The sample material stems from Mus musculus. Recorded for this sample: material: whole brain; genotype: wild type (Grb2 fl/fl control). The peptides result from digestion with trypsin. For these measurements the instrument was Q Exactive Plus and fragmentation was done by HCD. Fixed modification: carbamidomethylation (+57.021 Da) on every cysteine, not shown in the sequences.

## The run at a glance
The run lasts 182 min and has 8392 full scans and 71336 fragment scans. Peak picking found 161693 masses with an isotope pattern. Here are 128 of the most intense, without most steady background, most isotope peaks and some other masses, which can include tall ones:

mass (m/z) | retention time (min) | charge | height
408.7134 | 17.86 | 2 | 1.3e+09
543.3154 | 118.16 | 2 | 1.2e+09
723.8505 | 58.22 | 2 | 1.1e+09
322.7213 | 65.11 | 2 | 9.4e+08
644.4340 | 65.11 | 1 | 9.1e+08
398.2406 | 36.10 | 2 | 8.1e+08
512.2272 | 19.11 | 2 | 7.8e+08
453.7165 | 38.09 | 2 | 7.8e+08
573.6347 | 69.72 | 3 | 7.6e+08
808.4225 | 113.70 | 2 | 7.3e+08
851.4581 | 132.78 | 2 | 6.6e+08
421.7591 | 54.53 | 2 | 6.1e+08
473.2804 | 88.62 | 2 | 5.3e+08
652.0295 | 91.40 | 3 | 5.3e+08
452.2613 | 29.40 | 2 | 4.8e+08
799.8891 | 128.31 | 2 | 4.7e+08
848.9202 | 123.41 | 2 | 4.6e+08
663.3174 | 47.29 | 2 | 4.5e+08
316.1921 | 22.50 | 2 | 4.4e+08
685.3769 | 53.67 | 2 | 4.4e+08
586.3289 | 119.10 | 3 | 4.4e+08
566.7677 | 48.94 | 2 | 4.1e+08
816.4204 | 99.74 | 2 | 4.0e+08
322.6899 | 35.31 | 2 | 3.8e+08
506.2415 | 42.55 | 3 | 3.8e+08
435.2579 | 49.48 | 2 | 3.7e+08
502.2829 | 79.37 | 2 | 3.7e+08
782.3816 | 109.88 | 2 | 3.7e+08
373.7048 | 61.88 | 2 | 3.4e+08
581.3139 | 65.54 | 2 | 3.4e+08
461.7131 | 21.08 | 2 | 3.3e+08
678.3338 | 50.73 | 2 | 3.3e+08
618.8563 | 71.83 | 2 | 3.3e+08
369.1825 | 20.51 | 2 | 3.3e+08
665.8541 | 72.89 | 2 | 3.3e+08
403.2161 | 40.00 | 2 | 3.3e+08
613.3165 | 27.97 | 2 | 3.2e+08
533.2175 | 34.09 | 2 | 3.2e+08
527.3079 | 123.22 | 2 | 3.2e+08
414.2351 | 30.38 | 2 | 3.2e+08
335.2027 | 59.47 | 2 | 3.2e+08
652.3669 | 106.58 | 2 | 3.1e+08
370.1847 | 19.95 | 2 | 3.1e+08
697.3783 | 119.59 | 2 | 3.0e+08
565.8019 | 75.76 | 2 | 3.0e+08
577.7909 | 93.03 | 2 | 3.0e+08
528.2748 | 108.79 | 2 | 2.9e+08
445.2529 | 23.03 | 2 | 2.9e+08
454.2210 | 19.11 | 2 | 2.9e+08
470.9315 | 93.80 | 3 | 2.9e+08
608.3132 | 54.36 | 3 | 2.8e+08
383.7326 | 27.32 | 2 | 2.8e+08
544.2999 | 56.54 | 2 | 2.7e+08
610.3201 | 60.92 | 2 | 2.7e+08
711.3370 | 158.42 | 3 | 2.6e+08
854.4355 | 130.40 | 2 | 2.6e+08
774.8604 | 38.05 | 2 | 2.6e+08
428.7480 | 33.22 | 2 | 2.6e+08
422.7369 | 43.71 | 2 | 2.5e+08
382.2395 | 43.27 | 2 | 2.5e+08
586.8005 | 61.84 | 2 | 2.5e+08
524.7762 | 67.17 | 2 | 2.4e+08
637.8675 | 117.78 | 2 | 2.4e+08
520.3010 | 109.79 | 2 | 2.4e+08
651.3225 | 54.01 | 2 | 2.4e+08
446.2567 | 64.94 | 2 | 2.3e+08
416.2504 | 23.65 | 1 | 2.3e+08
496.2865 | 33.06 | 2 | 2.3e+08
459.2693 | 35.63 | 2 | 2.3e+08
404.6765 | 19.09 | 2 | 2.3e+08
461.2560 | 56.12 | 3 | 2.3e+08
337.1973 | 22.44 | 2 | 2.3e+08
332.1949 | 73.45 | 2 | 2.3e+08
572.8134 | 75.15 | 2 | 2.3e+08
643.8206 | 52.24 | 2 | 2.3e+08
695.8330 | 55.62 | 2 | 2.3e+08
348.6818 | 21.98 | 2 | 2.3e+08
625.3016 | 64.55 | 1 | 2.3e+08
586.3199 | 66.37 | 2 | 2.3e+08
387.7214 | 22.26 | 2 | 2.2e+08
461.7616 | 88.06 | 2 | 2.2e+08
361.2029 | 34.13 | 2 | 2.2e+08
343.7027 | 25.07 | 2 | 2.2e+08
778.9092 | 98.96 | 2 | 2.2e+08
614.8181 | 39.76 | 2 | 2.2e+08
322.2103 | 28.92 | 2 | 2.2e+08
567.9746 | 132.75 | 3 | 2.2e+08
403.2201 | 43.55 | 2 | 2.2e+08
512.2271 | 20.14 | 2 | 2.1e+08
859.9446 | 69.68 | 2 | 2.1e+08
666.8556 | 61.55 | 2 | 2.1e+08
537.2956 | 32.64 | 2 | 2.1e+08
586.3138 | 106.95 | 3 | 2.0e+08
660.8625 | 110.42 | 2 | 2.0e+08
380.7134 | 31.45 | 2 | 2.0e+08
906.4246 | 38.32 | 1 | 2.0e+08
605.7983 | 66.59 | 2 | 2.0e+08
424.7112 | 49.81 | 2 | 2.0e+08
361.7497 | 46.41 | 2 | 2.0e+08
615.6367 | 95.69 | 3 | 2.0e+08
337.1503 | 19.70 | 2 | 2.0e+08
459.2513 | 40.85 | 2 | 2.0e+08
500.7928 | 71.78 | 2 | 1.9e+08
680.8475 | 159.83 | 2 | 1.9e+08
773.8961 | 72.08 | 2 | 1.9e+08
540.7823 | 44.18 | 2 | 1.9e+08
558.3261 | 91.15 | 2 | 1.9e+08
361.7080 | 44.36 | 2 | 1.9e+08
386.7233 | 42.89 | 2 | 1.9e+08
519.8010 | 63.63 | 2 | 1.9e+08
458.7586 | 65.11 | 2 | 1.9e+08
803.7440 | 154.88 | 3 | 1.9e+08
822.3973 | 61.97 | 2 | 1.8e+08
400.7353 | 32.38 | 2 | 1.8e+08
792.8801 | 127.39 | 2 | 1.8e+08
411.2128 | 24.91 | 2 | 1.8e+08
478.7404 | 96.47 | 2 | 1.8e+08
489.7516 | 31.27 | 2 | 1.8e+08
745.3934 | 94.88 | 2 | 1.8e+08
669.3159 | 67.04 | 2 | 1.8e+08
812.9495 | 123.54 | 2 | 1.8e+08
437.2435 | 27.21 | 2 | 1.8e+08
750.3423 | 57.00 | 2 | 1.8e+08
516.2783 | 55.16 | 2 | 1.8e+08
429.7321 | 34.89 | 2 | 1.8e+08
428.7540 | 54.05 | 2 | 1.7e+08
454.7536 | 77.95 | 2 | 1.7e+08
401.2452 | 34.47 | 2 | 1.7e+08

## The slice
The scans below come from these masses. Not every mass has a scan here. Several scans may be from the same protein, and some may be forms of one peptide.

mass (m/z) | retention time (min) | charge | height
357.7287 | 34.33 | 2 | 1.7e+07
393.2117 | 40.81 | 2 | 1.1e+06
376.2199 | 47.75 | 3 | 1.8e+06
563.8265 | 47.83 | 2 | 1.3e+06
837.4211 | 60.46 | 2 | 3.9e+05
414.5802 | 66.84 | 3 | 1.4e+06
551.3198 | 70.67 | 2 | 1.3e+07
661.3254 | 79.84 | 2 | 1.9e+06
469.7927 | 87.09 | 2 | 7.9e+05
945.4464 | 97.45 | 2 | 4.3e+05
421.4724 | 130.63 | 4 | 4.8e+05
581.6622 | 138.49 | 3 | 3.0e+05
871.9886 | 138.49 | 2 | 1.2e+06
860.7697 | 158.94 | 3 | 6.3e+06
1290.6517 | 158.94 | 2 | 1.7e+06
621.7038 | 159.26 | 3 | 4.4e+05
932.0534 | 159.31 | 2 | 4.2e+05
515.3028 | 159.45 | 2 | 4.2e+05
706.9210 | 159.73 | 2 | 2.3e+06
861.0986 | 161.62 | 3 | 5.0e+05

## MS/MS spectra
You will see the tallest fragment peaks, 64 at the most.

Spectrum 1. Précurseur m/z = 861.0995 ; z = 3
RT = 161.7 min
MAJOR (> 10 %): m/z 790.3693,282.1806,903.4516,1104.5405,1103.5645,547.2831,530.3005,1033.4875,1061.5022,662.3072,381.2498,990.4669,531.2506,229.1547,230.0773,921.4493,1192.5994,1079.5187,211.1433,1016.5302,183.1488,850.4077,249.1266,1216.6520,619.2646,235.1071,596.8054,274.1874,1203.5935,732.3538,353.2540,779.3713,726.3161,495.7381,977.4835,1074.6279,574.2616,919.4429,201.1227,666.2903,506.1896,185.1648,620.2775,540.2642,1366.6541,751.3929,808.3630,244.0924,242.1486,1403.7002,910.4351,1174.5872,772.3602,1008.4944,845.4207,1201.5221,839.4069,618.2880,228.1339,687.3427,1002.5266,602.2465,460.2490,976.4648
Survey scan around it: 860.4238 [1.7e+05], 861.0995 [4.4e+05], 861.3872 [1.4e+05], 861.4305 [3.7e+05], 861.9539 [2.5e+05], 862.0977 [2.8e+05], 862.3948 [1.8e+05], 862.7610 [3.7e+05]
Best match: NDFQ(deam)LIGIQDGYLSLLQDSGEVR
Reliability: more likely than not, 70%
Runners-up: N(deam)DFQLIGIQDGYLSLLQDSGEVR [less likely, 25%]
These differ only in where the modification sits.
Protein: Eukaryotic translation initiation factor 5A-1 (Eif5a, P63242)
Annotation (first sequence):
- b2, 230.0773
- y2, 274.1874
- y4, 460.2490
- b4, 506.1896
- y5, 547.2831
- b5-NH3, 602.2465
- b5, 619.2646
- y6, 662.3072
- b6, 732.3538
- b7-NH3, 772.3602
- y7, 790.3693
- y8, 903.4516
- y9, 1016.5302
- y10, 1103.5645
- y11, 1216.6520

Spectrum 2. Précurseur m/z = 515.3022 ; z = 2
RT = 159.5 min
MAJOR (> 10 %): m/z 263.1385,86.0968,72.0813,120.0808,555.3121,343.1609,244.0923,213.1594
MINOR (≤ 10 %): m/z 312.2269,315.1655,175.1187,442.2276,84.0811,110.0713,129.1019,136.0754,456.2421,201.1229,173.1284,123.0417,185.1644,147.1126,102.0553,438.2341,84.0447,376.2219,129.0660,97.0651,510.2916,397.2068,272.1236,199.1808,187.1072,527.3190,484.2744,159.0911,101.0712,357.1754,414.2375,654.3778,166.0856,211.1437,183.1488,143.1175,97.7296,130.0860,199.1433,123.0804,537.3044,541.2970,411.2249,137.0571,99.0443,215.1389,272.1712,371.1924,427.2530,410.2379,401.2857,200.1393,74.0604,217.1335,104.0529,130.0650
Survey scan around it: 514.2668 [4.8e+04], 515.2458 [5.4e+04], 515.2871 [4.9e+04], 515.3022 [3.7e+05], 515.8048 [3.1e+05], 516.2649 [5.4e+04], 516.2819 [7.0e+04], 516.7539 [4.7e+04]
Best match: AGDVVLVIPF
Reliability: almost certain, 99%
Runners-up: none found
Protein: Myc box-dependent-interacting protein 1 (Bin1, O08539)
Annotation:
- immonium V, 72.0813
- immonium L/I, 86.0968
- a2, 101.0712
- immonium F, 120.0808
- b2, 129.0660
- y1, 166.0856
- IP-CO internal, 183.1488
- VL-CO internal, 185.1644
- VV internal, 199.1433
- IP internal, 211.1437
- VL internal, 213.1594
- b3, 244.0923
- y2, 263.1385
- GDV internal, 272.1236
- VVL internal, 312.2269
- a4, 315.1655
- b4, 343.1609
- GDVV internal, 371.1924
- y3, 376.2219
- DVVL internal, 427.2530
- b5, 442.2276
- a6, 527.3190
- b6-H2O, 537.3044
- b6, 555.3121
- b7, 654.3778

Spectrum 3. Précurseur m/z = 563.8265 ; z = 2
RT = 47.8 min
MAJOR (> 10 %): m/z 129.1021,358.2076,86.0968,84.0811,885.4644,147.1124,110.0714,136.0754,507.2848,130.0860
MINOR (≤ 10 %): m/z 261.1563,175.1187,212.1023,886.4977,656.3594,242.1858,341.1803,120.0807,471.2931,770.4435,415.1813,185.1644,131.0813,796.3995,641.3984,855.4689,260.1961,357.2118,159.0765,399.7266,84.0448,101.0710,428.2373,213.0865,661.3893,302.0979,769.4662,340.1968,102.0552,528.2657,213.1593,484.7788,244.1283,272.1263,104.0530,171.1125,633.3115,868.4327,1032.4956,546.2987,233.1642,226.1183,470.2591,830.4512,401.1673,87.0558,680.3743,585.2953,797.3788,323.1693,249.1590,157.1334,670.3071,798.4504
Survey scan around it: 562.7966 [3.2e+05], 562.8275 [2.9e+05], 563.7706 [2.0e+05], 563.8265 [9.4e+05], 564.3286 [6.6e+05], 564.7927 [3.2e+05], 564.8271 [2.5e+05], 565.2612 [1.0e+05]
Best match: LKDEGLLPNK
Reliability: almost certain, 99%
Runners-up: none found
Protein: Leucine carboxyl methyltransferase 1 (Lcmt1, A2RTH5)
Annotation:
- immonium E-H2O, 84.0448
- immonium K-NH3, 84.0811
- immonium L/I, 86.0968
- immonium N, 87.0558
- immonium E, 102.0552
- y1-H2O, 129.1021
- y1-NH3, 130.0860
- y1, 147.1124
- b2, 242.1858
- y2-NH3, 244.1283
- y2, 261.1563
- DEG internal, 302.0979
- y3-H2O, 340.1968
- y3-NH3, 341.1803
- b3, 357.2118
- y3, 358.2076
- DEGL internal, 415.1813
- y4, 471.2931
- y9 2+, 507.2848
- y6, 641.3984
- b6, 656.3594
- y7, 770.4435
- y8-NH3, 868.4327
- y8, 885.4644

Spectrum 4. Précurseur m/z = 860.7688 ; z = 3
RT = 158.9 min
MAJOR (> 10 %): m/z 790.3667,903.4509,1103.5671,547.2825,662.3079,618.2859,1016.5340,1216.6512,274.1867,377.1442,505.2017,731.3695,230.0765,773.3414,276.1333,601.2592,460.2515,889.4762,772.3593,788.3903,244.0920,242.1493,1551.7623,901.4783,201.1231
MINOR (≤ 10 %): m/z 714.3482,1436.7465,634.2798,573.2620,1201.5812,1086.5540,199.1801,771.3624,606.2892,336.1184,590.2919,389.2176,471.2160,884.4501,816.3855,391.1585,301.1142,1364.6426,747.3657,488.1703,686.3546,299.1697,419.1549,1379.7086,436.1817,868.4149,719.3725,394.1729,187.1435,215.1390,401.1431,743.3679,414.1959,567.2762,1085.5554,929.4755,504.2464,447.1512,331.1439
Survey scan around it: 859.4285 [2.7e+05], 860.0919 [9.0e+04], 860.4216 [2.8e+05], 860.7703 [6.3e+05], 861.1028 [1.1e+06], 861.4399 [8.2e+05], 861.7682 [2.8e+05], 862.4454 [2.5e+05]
Best match: NDFQLIGIQDGYLSLLQDSGEVR
Reliability: almost certain, 99%
Runners-up: none found
Protein: Eukaryotic translation initiation factor 5A-1 (Eif5a, P63242)
Annotation:
- LS internal, 201.1231
- b2, 230.0765
- QL internal, 242.1493
- QD internal, 244.0920
- y2, 274.1867
- FQ internal, 276.1333
- GIQ internal, 299.1697
- QDG internal, 301.1142
- DGY internal, 336.1184
- b3, 377.1442
- FQL internal, 389.2176
- DFQ internal, 391.1585
- GIQD internal, 414.1959
- y4, 460.2515
- DFQL internal, 504.2464
- b4, 505.2017
- y5, 547.2825
- a5, 590.2919
- b5-NH3, 601.2592
- b5, 618.2859
- y6, 662.3079
- b6-NH3, 714.3482
- b6, 731.3695
- b7-NH3, 771.3624
- y7-H2O, 772.3593
- y7-NH3, 773.3414
- b7, 788.3903
- y7, 790.3667
- b8-NH3, 884.4501
- b8, 901.4783
- y8, 903.4509
- y9, 1016.5340
- y10-H2O, 1085.5554
- y10, 1103.5671
- b11, 1201.5812
- y11, 1216.6512
- b12, 1364.6426
- y12, 1379.7086
- y13, 1436.7465
- y14, 1551.7623

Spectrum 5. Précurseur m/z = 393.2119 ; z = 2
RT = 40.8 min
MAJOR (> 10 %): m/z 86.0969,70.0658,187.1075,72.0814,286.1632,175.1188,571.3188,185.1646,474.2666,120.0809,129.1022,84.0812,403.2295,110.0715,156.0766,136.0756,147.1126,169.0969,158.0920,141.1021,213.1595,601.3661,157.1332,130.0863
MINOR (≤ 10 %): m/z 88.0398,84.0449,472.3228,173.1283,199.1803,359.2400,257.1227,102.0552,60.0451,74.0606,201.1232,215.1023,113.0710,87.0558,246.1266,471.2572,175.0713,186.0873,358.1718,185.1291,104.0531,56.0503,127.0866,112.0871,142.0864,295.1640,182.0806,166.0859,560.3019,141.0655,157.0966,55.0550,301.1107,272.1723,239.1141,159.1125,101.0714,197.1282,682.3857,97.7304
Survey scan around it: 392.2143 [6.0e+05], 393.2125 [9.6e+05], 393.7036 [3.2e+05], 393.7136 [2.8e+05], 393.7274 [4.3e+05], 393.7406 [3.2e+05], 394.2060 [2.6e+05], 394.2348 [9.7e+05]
Best match: DVPALDR
Reliability: highly likely, 95%
Runners-up: none found
Protein: Vacuolar protein sorting-associated protein 52 homolog (Vps52, Q8C754)
Annotation:
- immonium P, 70.0658
- immonium V, 72.0814
- immonium L/I, 86.0969
- a1, 88.0398
- immonium R-NH3, 112.0871
- PA-CO internal, 141.1021
- AL-CO internal, 157.1332
- y1-NH3, 158.0920
- PA internal, 169.0969
- y1, 175.1188
- AL internal, 185.1291
- a2, 187.1075
- VP internal, 197.1282
- b2, 215.1023
- y5 2+, 286.1632
- y3, 403.2295
- y4, 474.2666
- y5, 571.3188

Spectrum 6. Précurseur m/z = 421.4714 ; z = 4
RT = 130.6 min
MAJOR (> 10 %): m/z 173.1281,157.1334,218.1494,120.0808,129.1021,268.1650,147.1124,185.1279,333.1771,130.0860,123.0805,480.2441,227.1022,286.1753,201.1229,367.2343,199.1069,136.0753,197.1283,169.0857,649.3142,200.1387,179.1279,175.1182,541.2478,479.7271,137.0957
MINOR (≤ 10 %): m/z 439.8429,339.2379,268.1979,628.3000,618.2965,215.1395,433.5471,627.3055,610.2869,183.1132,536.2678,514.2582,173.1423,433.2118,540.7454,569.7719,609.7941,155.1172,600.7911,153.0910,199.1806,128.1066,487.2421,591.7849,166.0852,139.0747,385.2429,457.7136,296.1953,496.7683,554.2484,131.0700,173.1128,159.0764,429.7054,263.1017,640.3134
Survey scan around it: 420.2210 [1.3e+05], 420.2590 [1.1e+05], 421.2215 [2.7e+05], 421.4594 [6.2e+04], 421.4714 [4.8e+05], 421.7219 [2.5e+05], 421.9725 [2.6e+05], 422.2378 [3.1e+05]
Best match: no reliable match

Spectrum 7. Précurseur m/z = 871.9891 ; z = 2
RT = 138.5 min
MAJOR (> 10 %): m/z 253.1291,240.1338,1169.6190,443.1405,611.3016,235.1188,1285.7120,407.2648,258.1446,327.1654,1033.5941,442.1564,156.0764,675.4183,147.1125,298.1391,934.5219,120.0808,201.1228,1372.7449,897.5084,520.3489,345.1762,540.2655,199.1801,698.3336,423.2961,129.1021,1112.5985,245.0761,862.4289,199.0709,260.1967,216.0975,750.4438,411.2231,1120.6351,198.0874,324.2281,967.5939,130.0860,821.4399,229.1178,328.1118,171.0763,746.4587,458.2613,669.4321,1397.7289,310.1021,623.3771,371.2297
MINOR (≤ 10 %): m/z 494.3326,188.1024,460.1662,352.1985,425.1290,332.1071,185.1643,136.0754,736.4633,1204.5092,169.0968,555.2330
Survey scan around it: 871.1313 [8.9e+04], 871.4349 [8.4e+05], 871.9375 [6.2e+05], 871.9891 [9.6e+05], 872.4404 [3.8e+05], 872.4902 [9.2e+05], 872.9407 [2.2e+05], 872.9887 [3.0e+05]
Best match: GTVISPAELEAPILVPH
Reliability: almost certain, 99%
Runners-up: none found
Protein: Vacuolar protein sorting-associated protein 52 homolog (Vps52, Q8C754)
Annotation:
- y1, 156.0764
- y2-H2O, 235.1188
- b3-H2O, 240.1338
- y2, 253.1291
- b3, 258.1446
- PAE internal, 298.1391
- PIL internal, 324.2281
- y3, 352.1985
- b4, 371.2297
- PAEL internal, 411.2231
- PILV internal, 423.2961
- b5, 458.2613
- PILVP internal, 520.3489
- PAELE internal, 540.2655
- PAELEA internal, 611.3016
- y6, 675.4183
- y7, 746.4587
- y12, 1285.7120
- y13, 1372.7449

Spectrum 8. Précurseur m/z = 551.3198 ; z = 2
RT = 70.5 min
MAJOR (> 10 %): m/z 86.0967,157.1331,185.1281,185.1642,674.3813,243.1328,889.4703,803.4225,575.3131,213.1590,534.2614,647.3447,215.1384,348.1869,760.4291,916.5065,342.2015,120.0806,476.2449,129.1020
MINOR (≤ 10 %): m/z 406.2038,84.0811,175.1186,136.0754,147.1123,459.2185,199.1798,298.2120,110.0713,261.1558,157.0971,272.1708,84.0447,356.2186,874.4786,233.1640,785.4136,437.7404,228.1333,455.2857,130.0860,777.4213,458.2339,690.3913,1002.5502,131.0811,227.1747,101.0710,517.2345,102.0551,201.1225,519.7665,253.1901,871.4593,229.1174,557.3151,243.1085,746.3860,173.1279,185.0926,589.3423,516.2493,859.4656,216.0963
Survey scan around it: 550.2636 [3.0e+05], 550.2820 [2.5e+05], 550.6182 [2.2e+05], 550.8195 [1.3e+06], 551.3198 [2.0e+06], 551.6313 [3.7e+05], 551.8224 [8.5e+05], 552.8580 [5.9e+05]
Best match: VLELIQSSGR
Reliability: highly likely, 90%
Runners-up: none found
Protein: UMP-CMP kinase 2, mitochondrial (Cmpk2, Q3U5Q7)
Annotation:
- immonium E-H2O, 84.0447
- immonium L/I, 86.0967
- immonium Q, 101.0710
- immonium E, 102.0551
- y1, 175.1186
- a2, 185.1642
- b2, 213.1590
- b3, 342.2015
- LEL internal, 356.2186
- y4, 406.2038
- b4, 455.2857
- y5-H2O, 516.2493
- y5-NH3, 517.2345
- y5, 534.2614
- y6, 647.3447
- y7, 760.4291
- y8-H2O, 871.4593
- y8, 889.4703
- y9, 1002.5502
Probably mixed in: ALLEVVQSGGK (2+), giving y1 147.1123, b2 185.1281, y3 261.1558, b3 298.2120, y4 348.1869, y5 476.2449, y6 575.3131, y7 674.3813, y8 803.4225, y9 916.5065

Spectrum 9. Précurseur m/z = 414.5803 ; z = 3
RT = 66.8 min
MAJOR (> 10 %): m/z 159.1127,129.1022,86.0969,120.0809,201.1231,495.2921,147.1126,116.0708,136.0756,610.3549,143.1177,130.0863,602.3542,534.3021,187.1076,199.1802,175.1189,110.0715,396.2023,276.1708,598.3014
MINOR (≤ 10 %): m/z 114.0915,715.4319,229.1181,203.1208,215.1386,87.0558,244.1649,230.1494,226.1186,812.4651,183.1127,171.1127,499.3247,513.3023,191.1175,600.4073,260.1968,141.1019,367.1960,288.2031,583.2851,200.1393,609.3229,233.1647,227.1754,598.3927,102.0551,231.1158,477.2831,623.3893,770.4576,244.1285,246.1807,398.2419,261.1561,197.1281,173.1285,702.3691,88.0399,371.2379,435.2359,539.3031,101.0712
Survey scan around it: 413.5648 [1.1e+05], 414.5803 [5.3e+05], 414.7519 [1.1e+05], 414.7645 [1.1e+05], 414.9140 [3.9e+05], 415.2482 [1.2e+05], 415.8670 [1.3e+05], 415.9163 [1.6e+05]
Best match: SVGLFKPPATKP
Reliability: almost certain, 98%
Runners-up: none found
Protein: Protein FAM210B, mitochondrial (Fam210b, Q9D8B6)
Annotation:
- immonium L/I, 86.0969
- y1, 116.0708
- immonium F, 120.0809
- GL-CO internal, 143.1177
- a2, 159.1127
- GL internal, 171.1127
- b2, 187.1076
- b3-H2O, 226.1186
- TK internal, 230.1494
- b3, 244.1285
- y2, 244.1649
- FK internal, 276.1708
- PPAT internal, 367.1960
- y4-H2O, 398.2419
- y5-H2O, 495.2921
- y5, 513.3023
- y6, 610.3549

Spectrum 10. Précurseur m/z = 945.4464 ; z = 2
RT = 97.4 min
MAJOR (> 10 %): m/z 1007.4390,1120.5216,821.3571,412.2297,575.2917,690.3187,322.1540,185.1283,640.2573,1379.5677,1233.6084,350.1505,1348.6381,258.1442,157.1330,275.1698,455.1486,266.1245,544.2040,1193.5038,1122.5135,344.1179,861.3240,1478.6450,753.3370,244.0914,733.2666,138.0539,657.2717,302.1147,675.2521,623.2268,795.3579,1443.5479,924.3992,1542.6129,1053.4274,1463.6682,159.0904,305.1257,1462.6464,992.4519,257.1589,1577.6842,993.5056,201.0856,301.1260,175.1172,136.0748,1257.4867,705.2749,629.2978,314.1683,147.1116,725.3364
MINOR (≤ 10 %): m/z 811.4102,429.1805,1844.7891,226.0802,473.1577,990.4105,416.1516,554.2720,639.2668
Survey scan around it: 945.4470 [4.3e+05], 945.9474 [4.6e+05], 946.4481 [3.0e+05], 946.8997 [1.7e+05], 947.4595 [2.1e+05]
Best match: IAENNDLLWMDYHQK
Reliability: almost certain, 99%
Runners-up: none found
Protein: Myc box-dependent-interacting protein 1 (Bin1, O08539)
Annotation:
- immonium Y, 136.0748
- y1, 147.1116
- a2, 157.1330
- immonium W, 159.0904
- b2, 185.1283
- AE internal, 201.0856
- EN-H2O internal, 226.0802
- EN internal, 244.0914
- y2-H2O, 257.1589
- y2-NH3, 258.1442
- HQ internal, 266.1245
- y2, 275.1698
- YH internal, 301.1260
- b3, 314.1683
- NND internal, 344.1179
- y3, 412.2297
- ENND internal, 473.1577
- y4, 575.2917
- b6-H2O, 639.2668
- b6-NH3, 640.2573
- b6, 657.2717
- y5, 690.3187
- b7-NH3, 753.3370
- y6, 821.3571
- y7-NH3, 990.4105
- y7, 1007.4390
- y8, 1120.5216
- y9, 1233.6084
- y10, 1348.6381
- b12, 1478.6450

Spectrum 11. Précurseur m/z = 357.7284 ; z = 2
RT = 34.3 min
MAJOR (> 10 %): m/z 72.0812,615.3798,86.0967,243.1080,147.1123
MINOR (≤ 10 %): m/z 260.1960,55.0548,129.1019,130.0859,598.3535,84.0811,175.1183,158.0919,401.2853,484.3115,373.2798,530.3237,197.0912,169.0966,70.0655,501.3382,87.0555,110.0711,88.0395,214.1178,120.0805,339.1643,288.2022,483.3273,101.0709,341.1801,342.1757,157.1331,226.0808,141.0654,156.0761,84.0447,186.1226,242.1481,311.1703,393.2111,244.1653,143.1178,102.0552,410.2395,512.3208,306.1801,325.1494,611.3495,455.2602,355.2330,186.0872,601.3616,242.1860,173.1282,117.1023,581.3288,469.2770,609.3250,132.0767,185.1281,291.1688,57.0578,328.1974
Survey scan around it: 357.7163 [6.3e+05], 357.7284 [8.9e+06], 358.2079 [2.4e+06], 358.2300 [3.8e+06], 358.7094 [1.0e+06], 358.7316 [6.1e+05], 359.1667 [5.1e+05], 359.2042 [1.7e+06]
Best match: LAGNVLK
Reliability: about even, 50%
Runners-up: ALAQALK [less likely, 20%]; another sequence or form [less likely, 30%]
More than one sequence is compatible with the scan.
Protein: Transcription factor HIVEP2 (Hivep2, Q3UHF7), if the peptide is right
Annotation (first sequence):
- immonium V, 72.0812
- immonium K-NH3, 84.0811
- immonium L/I, 86.0967
- immonium N, 87.0555
- y1-H2O, 129.1019
- y1-NH3, 130.0859
- y1, 147.1123
- a2, 157.1331
- b2, 185.1281
- NV-CO internal, 186.1226
- NV internal, 214.1178
- b3, 242.1481
- y2-H2O, 242.1860
- AGN internal, 243.1080
- y2, 260.1960
- b4-NH3, 339.1643
- AGNV internal, 342.1757
- b5, 455.2602
- y5, 530.3237
- y6, 601.3616

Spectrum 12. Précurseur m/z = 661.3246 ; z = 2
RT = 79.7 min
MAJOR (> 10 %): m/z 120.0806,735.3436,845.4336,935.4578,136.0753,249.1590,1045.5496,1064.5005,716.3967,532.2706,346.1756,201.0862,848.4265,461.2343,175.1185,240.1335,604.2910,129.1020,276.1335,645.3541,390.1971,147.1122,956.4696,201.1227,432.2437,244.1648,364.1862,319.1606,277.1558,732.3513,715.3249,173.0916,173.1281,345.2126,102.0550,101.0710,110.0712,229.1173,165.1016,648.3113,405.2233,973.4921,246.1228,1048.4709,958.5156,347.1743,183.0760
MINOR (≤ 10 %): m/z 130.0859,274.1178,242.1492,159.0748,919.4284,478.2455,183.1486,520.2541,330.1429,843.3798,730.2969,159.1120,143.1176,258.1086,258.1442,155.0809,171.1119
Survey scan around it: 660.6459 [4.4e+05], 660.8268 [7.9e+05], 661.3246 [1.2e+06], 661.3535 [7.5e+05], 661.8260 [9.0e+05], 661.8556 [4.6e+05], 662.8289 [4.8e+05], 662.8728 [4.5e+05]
Best match: ASVESLSQDVMR
Reliability: almost certain, 99%
Runners-up: none found
Protein: Vacuolar protein sorting-associated protein 52 homolog (Vps52, Q8C754)
Annotation:
- immonium Q, 101.0710
- immonium E, 102.0550
- b2, 159.0748
- y1, 175.1185
- b3-H2O, 240.1335
- b3, 258.1442
- y3, 405.2233
- y4, 520.2541
- y5, 648.3113
- y6, 735.3436
- y7, 848.4265
- y8, 935.4578
- y9, 1064.5005
Probably mixed in: EAFQEALAAAGDK (2+), giving y1 147.1122, b2 201.0862, y3 319.1606, y4 390.1971, y5 461.2343, y6 532.2706, y7 645.3541, y9 845.4336, y10 973.4921

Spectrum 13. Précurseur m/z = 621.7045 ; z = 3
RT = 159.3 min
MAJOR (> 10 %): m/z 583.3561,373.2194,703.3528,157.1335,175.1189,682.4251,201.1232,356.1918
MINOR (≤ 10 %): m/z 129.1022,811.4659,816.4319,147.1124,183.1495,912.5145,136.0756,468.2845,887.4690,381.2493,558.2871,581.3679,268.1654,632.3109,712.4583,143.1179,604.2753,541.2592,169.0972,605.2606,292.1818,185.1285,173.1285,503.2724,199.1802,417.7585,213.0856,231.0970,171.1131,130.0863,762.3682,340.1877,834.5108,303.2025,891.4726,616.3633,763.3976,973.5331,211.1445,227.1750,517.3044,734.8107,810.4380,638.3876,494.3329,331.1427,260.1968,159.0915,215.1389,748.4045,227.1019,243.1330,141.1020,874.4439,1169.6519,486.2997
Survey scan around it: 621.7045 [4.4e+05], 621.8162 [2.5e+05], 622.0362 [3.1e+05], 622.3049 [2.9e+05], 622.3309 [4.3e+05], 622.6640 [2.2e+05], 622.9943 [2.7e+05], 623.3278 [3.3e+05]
Best match: LSPAVLLSGLTEVPIPTR
Reliability: almost certain, 99%
Runners-up: none found
Protein: Electroneutral sodium bicarbonate exchanger 1 (Slc4a8, Q8JZR6)
Annotation:
- PA-CO internal, 141.1020
- AV-CO internal, 143.1179
- PA internal, 169.0972
- AV internal, 171.1131
- a2, 173.1285
- y1, 175.1189
- PI-CO internal, 183.1495
- LL-CO internal, 199.1802
- b2, 201.1232
- PI internal, 211.1445
- TE-H2O internal, 213.0856
- LT internal, 215.1389
- LL internal, 227.1750
- TE internal, 231.0970
- PAV internal, 268.1654
- y5 2+, 292.1818
- y3-NH3, 356.1918
- y3, 373.2194
- PAVL internal, 381.2493
- b5, 468.2845
- y4, 486.2997
- PAVLL internal, 494.3329
- b6, 581.3679
- y5, 583.3561
- y6, 682.4251
- y7, 811.4659
- y8, 912.5145
- y11, 1169.6519

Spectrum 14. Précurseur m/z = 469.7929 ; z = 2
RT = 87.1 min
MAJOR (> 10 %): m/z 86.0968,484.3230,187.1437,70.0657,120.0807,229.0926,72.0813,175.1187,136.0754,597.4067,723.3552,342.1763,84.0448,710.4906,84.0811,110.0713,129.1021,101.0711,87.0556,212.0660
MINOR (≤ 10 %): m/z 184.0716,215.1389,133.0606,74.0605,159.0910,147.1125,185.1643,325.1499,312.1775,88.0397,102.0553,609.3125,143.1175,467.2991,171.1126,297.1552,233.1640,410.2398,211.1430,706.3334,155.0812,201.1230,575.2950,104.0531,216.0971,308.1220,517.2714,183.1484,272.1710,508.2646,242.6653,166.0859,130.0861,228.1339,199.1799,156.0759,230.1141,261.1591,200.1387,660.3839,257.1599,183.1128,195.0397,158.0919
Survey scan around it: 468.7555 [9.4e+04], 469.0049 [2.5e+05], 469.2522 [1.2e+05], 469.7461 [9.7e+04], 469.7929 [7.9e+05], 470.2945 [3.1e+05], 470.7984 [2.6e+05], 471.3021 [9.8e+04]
Best match: NNLIPIVR
Reliability: almost certain, 98%
Runners-up: none found
Protein: Electroneutral sodium bicarbonate exchanger 1 (Slc4a8, Q8JZR6)
Annotation:
- immonium P, 70.0657
- immonium V, 72.0813
- immonium L/I, 86.0968
- a1, 87.0556
- y1-NH3, 158.0919
- y1, 175.1187
- IP-CO internal, 183.1484
- NL-CO internal, 200.1387
- IP internal, 211.1430
- b2-NH3, 212.0660
- NL internal, 228.1339
- b2, 229.0926
- y4 2+, 242.6653
- y2-NH3, 257.1599
- b3-NH3, 325.1499
- b3, 342.1763
- y4-NH3, 467.2991
- y4, 484.3230
- y5, 597.4067
- y6, 710.4906

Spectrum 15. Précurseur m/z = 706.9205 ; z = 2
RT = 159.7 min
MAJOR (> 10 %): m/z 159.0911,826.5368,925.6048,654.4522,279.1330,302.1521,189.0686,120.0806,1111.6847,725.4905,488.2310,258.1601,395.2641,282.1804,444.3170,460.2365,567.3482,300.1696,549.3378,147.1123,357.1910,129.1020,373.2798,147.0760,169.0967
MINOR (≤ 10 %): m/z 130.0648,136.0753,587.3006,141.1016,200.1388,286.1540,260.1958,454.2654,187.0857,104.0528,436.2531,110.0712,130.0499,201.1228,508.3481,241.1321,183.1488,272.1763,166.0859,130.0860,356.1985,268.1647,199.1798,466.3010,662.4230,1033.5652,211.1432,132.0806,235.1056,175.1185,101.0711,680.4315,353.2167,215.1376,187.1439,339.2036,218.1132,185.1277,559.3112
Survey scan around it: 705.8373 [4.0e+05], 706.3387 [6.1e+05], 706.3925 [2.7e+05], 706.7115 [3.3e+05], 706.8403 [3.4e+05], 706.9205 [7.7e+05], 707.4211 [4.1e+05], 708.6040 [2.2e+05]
Best match: MGLWVTAPIALLK
Reliability: almost certain, 99%
Runners-up: none found
Protein: CDP-diacylglycerol--inositol 3-phosphatidyltransferase (Cdipt, Q8VDP6)
Annotation:
- immonium M, 104.0528
- y1-H2O, 129.1020
- y1-NH3, 130.0860
- AP-CO internal, 141.1016
- y1, 147.1123
- immonium W, 159.0911
- AP internal, 169.0967
- PI-CO internal, 183.1488
- IA internal, 185.1277
- b2, 189.0686
- VT internal, 201.1228
- PI internal, 211.1432
- WV-CO internal, 258.1601
- y2, 260.1958
- LW-CO internal, 272.1763
- API internal, 282.1804
- WV internal, 286.1540
- LW internal, 300.1696
- b3, 302.1521
- APIA internal, 353.2167
- GLW internal, 357.1910
- y3, 373.2798
- PIAL internal, 395.2641
- y4, 444.3170
- a4, 460.2365
- b4, 488.2310
- PIALL internal, 508.3481
- b5, 587.3006
- y6, 654.4522
- y7, 725.4905
- y8, 826.5368
- y9, 925.6048
- y10, 1111.6847

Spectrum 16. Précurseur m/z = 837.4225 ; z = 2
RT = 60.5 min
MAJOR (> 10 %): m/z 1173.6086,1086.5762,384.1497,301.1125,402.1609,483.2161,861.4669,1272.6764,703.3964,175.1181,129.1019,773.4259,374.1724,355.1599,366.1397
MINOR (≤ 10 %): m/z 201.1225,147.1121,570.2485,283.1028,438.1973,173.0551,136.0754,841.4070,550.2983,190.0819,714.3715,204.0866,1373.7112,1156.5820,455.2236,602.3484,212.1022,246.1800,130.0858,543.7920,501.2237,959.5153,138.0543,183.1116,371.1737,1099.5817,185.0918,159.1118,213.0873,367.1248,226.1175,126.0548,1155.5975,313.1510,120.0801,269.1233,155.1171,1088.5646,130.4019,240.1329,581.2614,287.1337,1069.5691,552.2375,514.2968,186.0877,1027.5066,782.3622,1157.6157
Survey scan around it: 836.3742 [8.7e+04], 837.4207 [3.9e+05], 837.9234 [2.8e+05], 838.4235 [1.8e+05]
Best match: DGQTVSPQSATNLEVK
Reliability: almost certain, 99%
Runners-up: none found
Protein: Electroneutral sodium bicarbonate exchanger 1 (Slc4a8, Q8JZR6)
Annotation:
- y1-H2O, 129.1019
- y1-NH3, 130.0858
- y1, 147.1121
- b2, 173.0551
- TV-H2O internal, 183.1116
- SP internal, 185.0918
- GQ internal, 186.0877
- TV internal, 201.1225
- PQ internal, 226.1175
- y2, 246.1800
- GQT-H2O internal, 269.1233
- b3-H2O, 283.1028
- GQT internal, 287.1337
- b3, 301.1125
- SPQ internal, 313.1510
- b4-H2O, 384.1497
- b4, 402.1609
- b5-H2O, 483.2161
- b5, 501.2237
- y10 2+, 543.7920
- b6-H2O, 570.2485
- y5, 602.3484
- y6, 703.3964
- y8, 861.4669
- y10, 1086.5762
- y11-H2O, 1155.5975
- y11-NH3, 1156.5820
- y11, 1173.6086
- y12, 1272.6764
- y13, 1373.7112

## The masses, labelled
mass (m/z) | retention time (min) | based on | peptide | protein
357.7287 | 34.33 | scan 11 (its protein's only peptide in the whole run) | LAGNVLK (uncertain) | Hivep2, if the peptide is right (rests on one peptide)
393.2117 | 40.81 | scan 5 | DVPALDR | Vps52
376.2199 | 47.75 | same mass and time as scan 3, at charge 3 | LKDEGLLPNK | Lcmt1
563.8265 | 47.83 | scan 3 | LKDEGLLPNK | Lcmt1
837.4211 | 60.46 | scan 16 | DGQTVSPQSATNLEVK | Slc4a8
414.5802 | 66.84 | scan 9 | SVGLFKPPATKP | Fam210b
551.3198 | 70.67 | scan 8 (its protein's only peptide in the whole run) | VLELIQSSGR | Cmpk2 (rests on one peptide)
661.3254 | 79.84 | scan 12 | ASVESLSQDVMR | Vps52
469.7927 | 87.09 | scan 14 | NNLIPIVR | Slc4a8
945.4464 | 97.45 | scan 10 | IAENNDLLWMDYHQK | Bin1
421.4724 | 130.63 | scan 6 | unknown | -
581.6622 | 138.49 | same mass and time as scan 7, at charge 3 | GTVISPAELEAPILVPH | Vps52
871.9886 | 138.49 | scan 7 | GTVISPAELEAPILVPH | Vps52
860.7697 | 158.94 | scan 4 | NDFQLIGIQDGYLSLLQDSGEVR | Eif5a
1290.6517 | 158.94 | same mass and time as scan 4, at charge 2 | NDFQLIGIQDGYLSLLQDSGEVR | Eif5a
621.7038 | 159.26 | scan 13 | LSPAVLLSGLTEVPIPTR | Slc4a8
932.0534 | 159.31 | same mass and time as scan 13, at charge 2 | LSPAVLLSGLTEVPIPTR | Slc4a8
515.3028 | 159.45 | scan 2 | AGDVVLVIPF | Bin1
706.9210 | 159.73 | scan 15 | MGLWVTAPIALLK | Cdipt
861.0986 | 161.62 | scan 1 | NDFQ(deam)LIGIQDGYLSLLQDSGEVR (site uncertain) | Eif5a

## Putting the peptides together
- Scans 2 and 10: 2 peptides of Myc box-dependent-interacting protein 1 (Bin1, O08539). These scans cover residues 103-117 and 538-547 of its 588 residues.
- Scans 5, 7 and 12: 3 peptides of Vacuolar protein sorting-associated protein 52 homolog (Vps52, Q8C754). These scans cover residues 351-367, 461-467 and 651-662 of its 723 residues.
- Scans 13, 14 and 16: 3 peptides of Electroneutral sodium bicarbonate exchanger 1 (Slc4a8, Q8JZR6). These scans cover residues 229-236, 254-269 and 319-336 of its 1089 residues.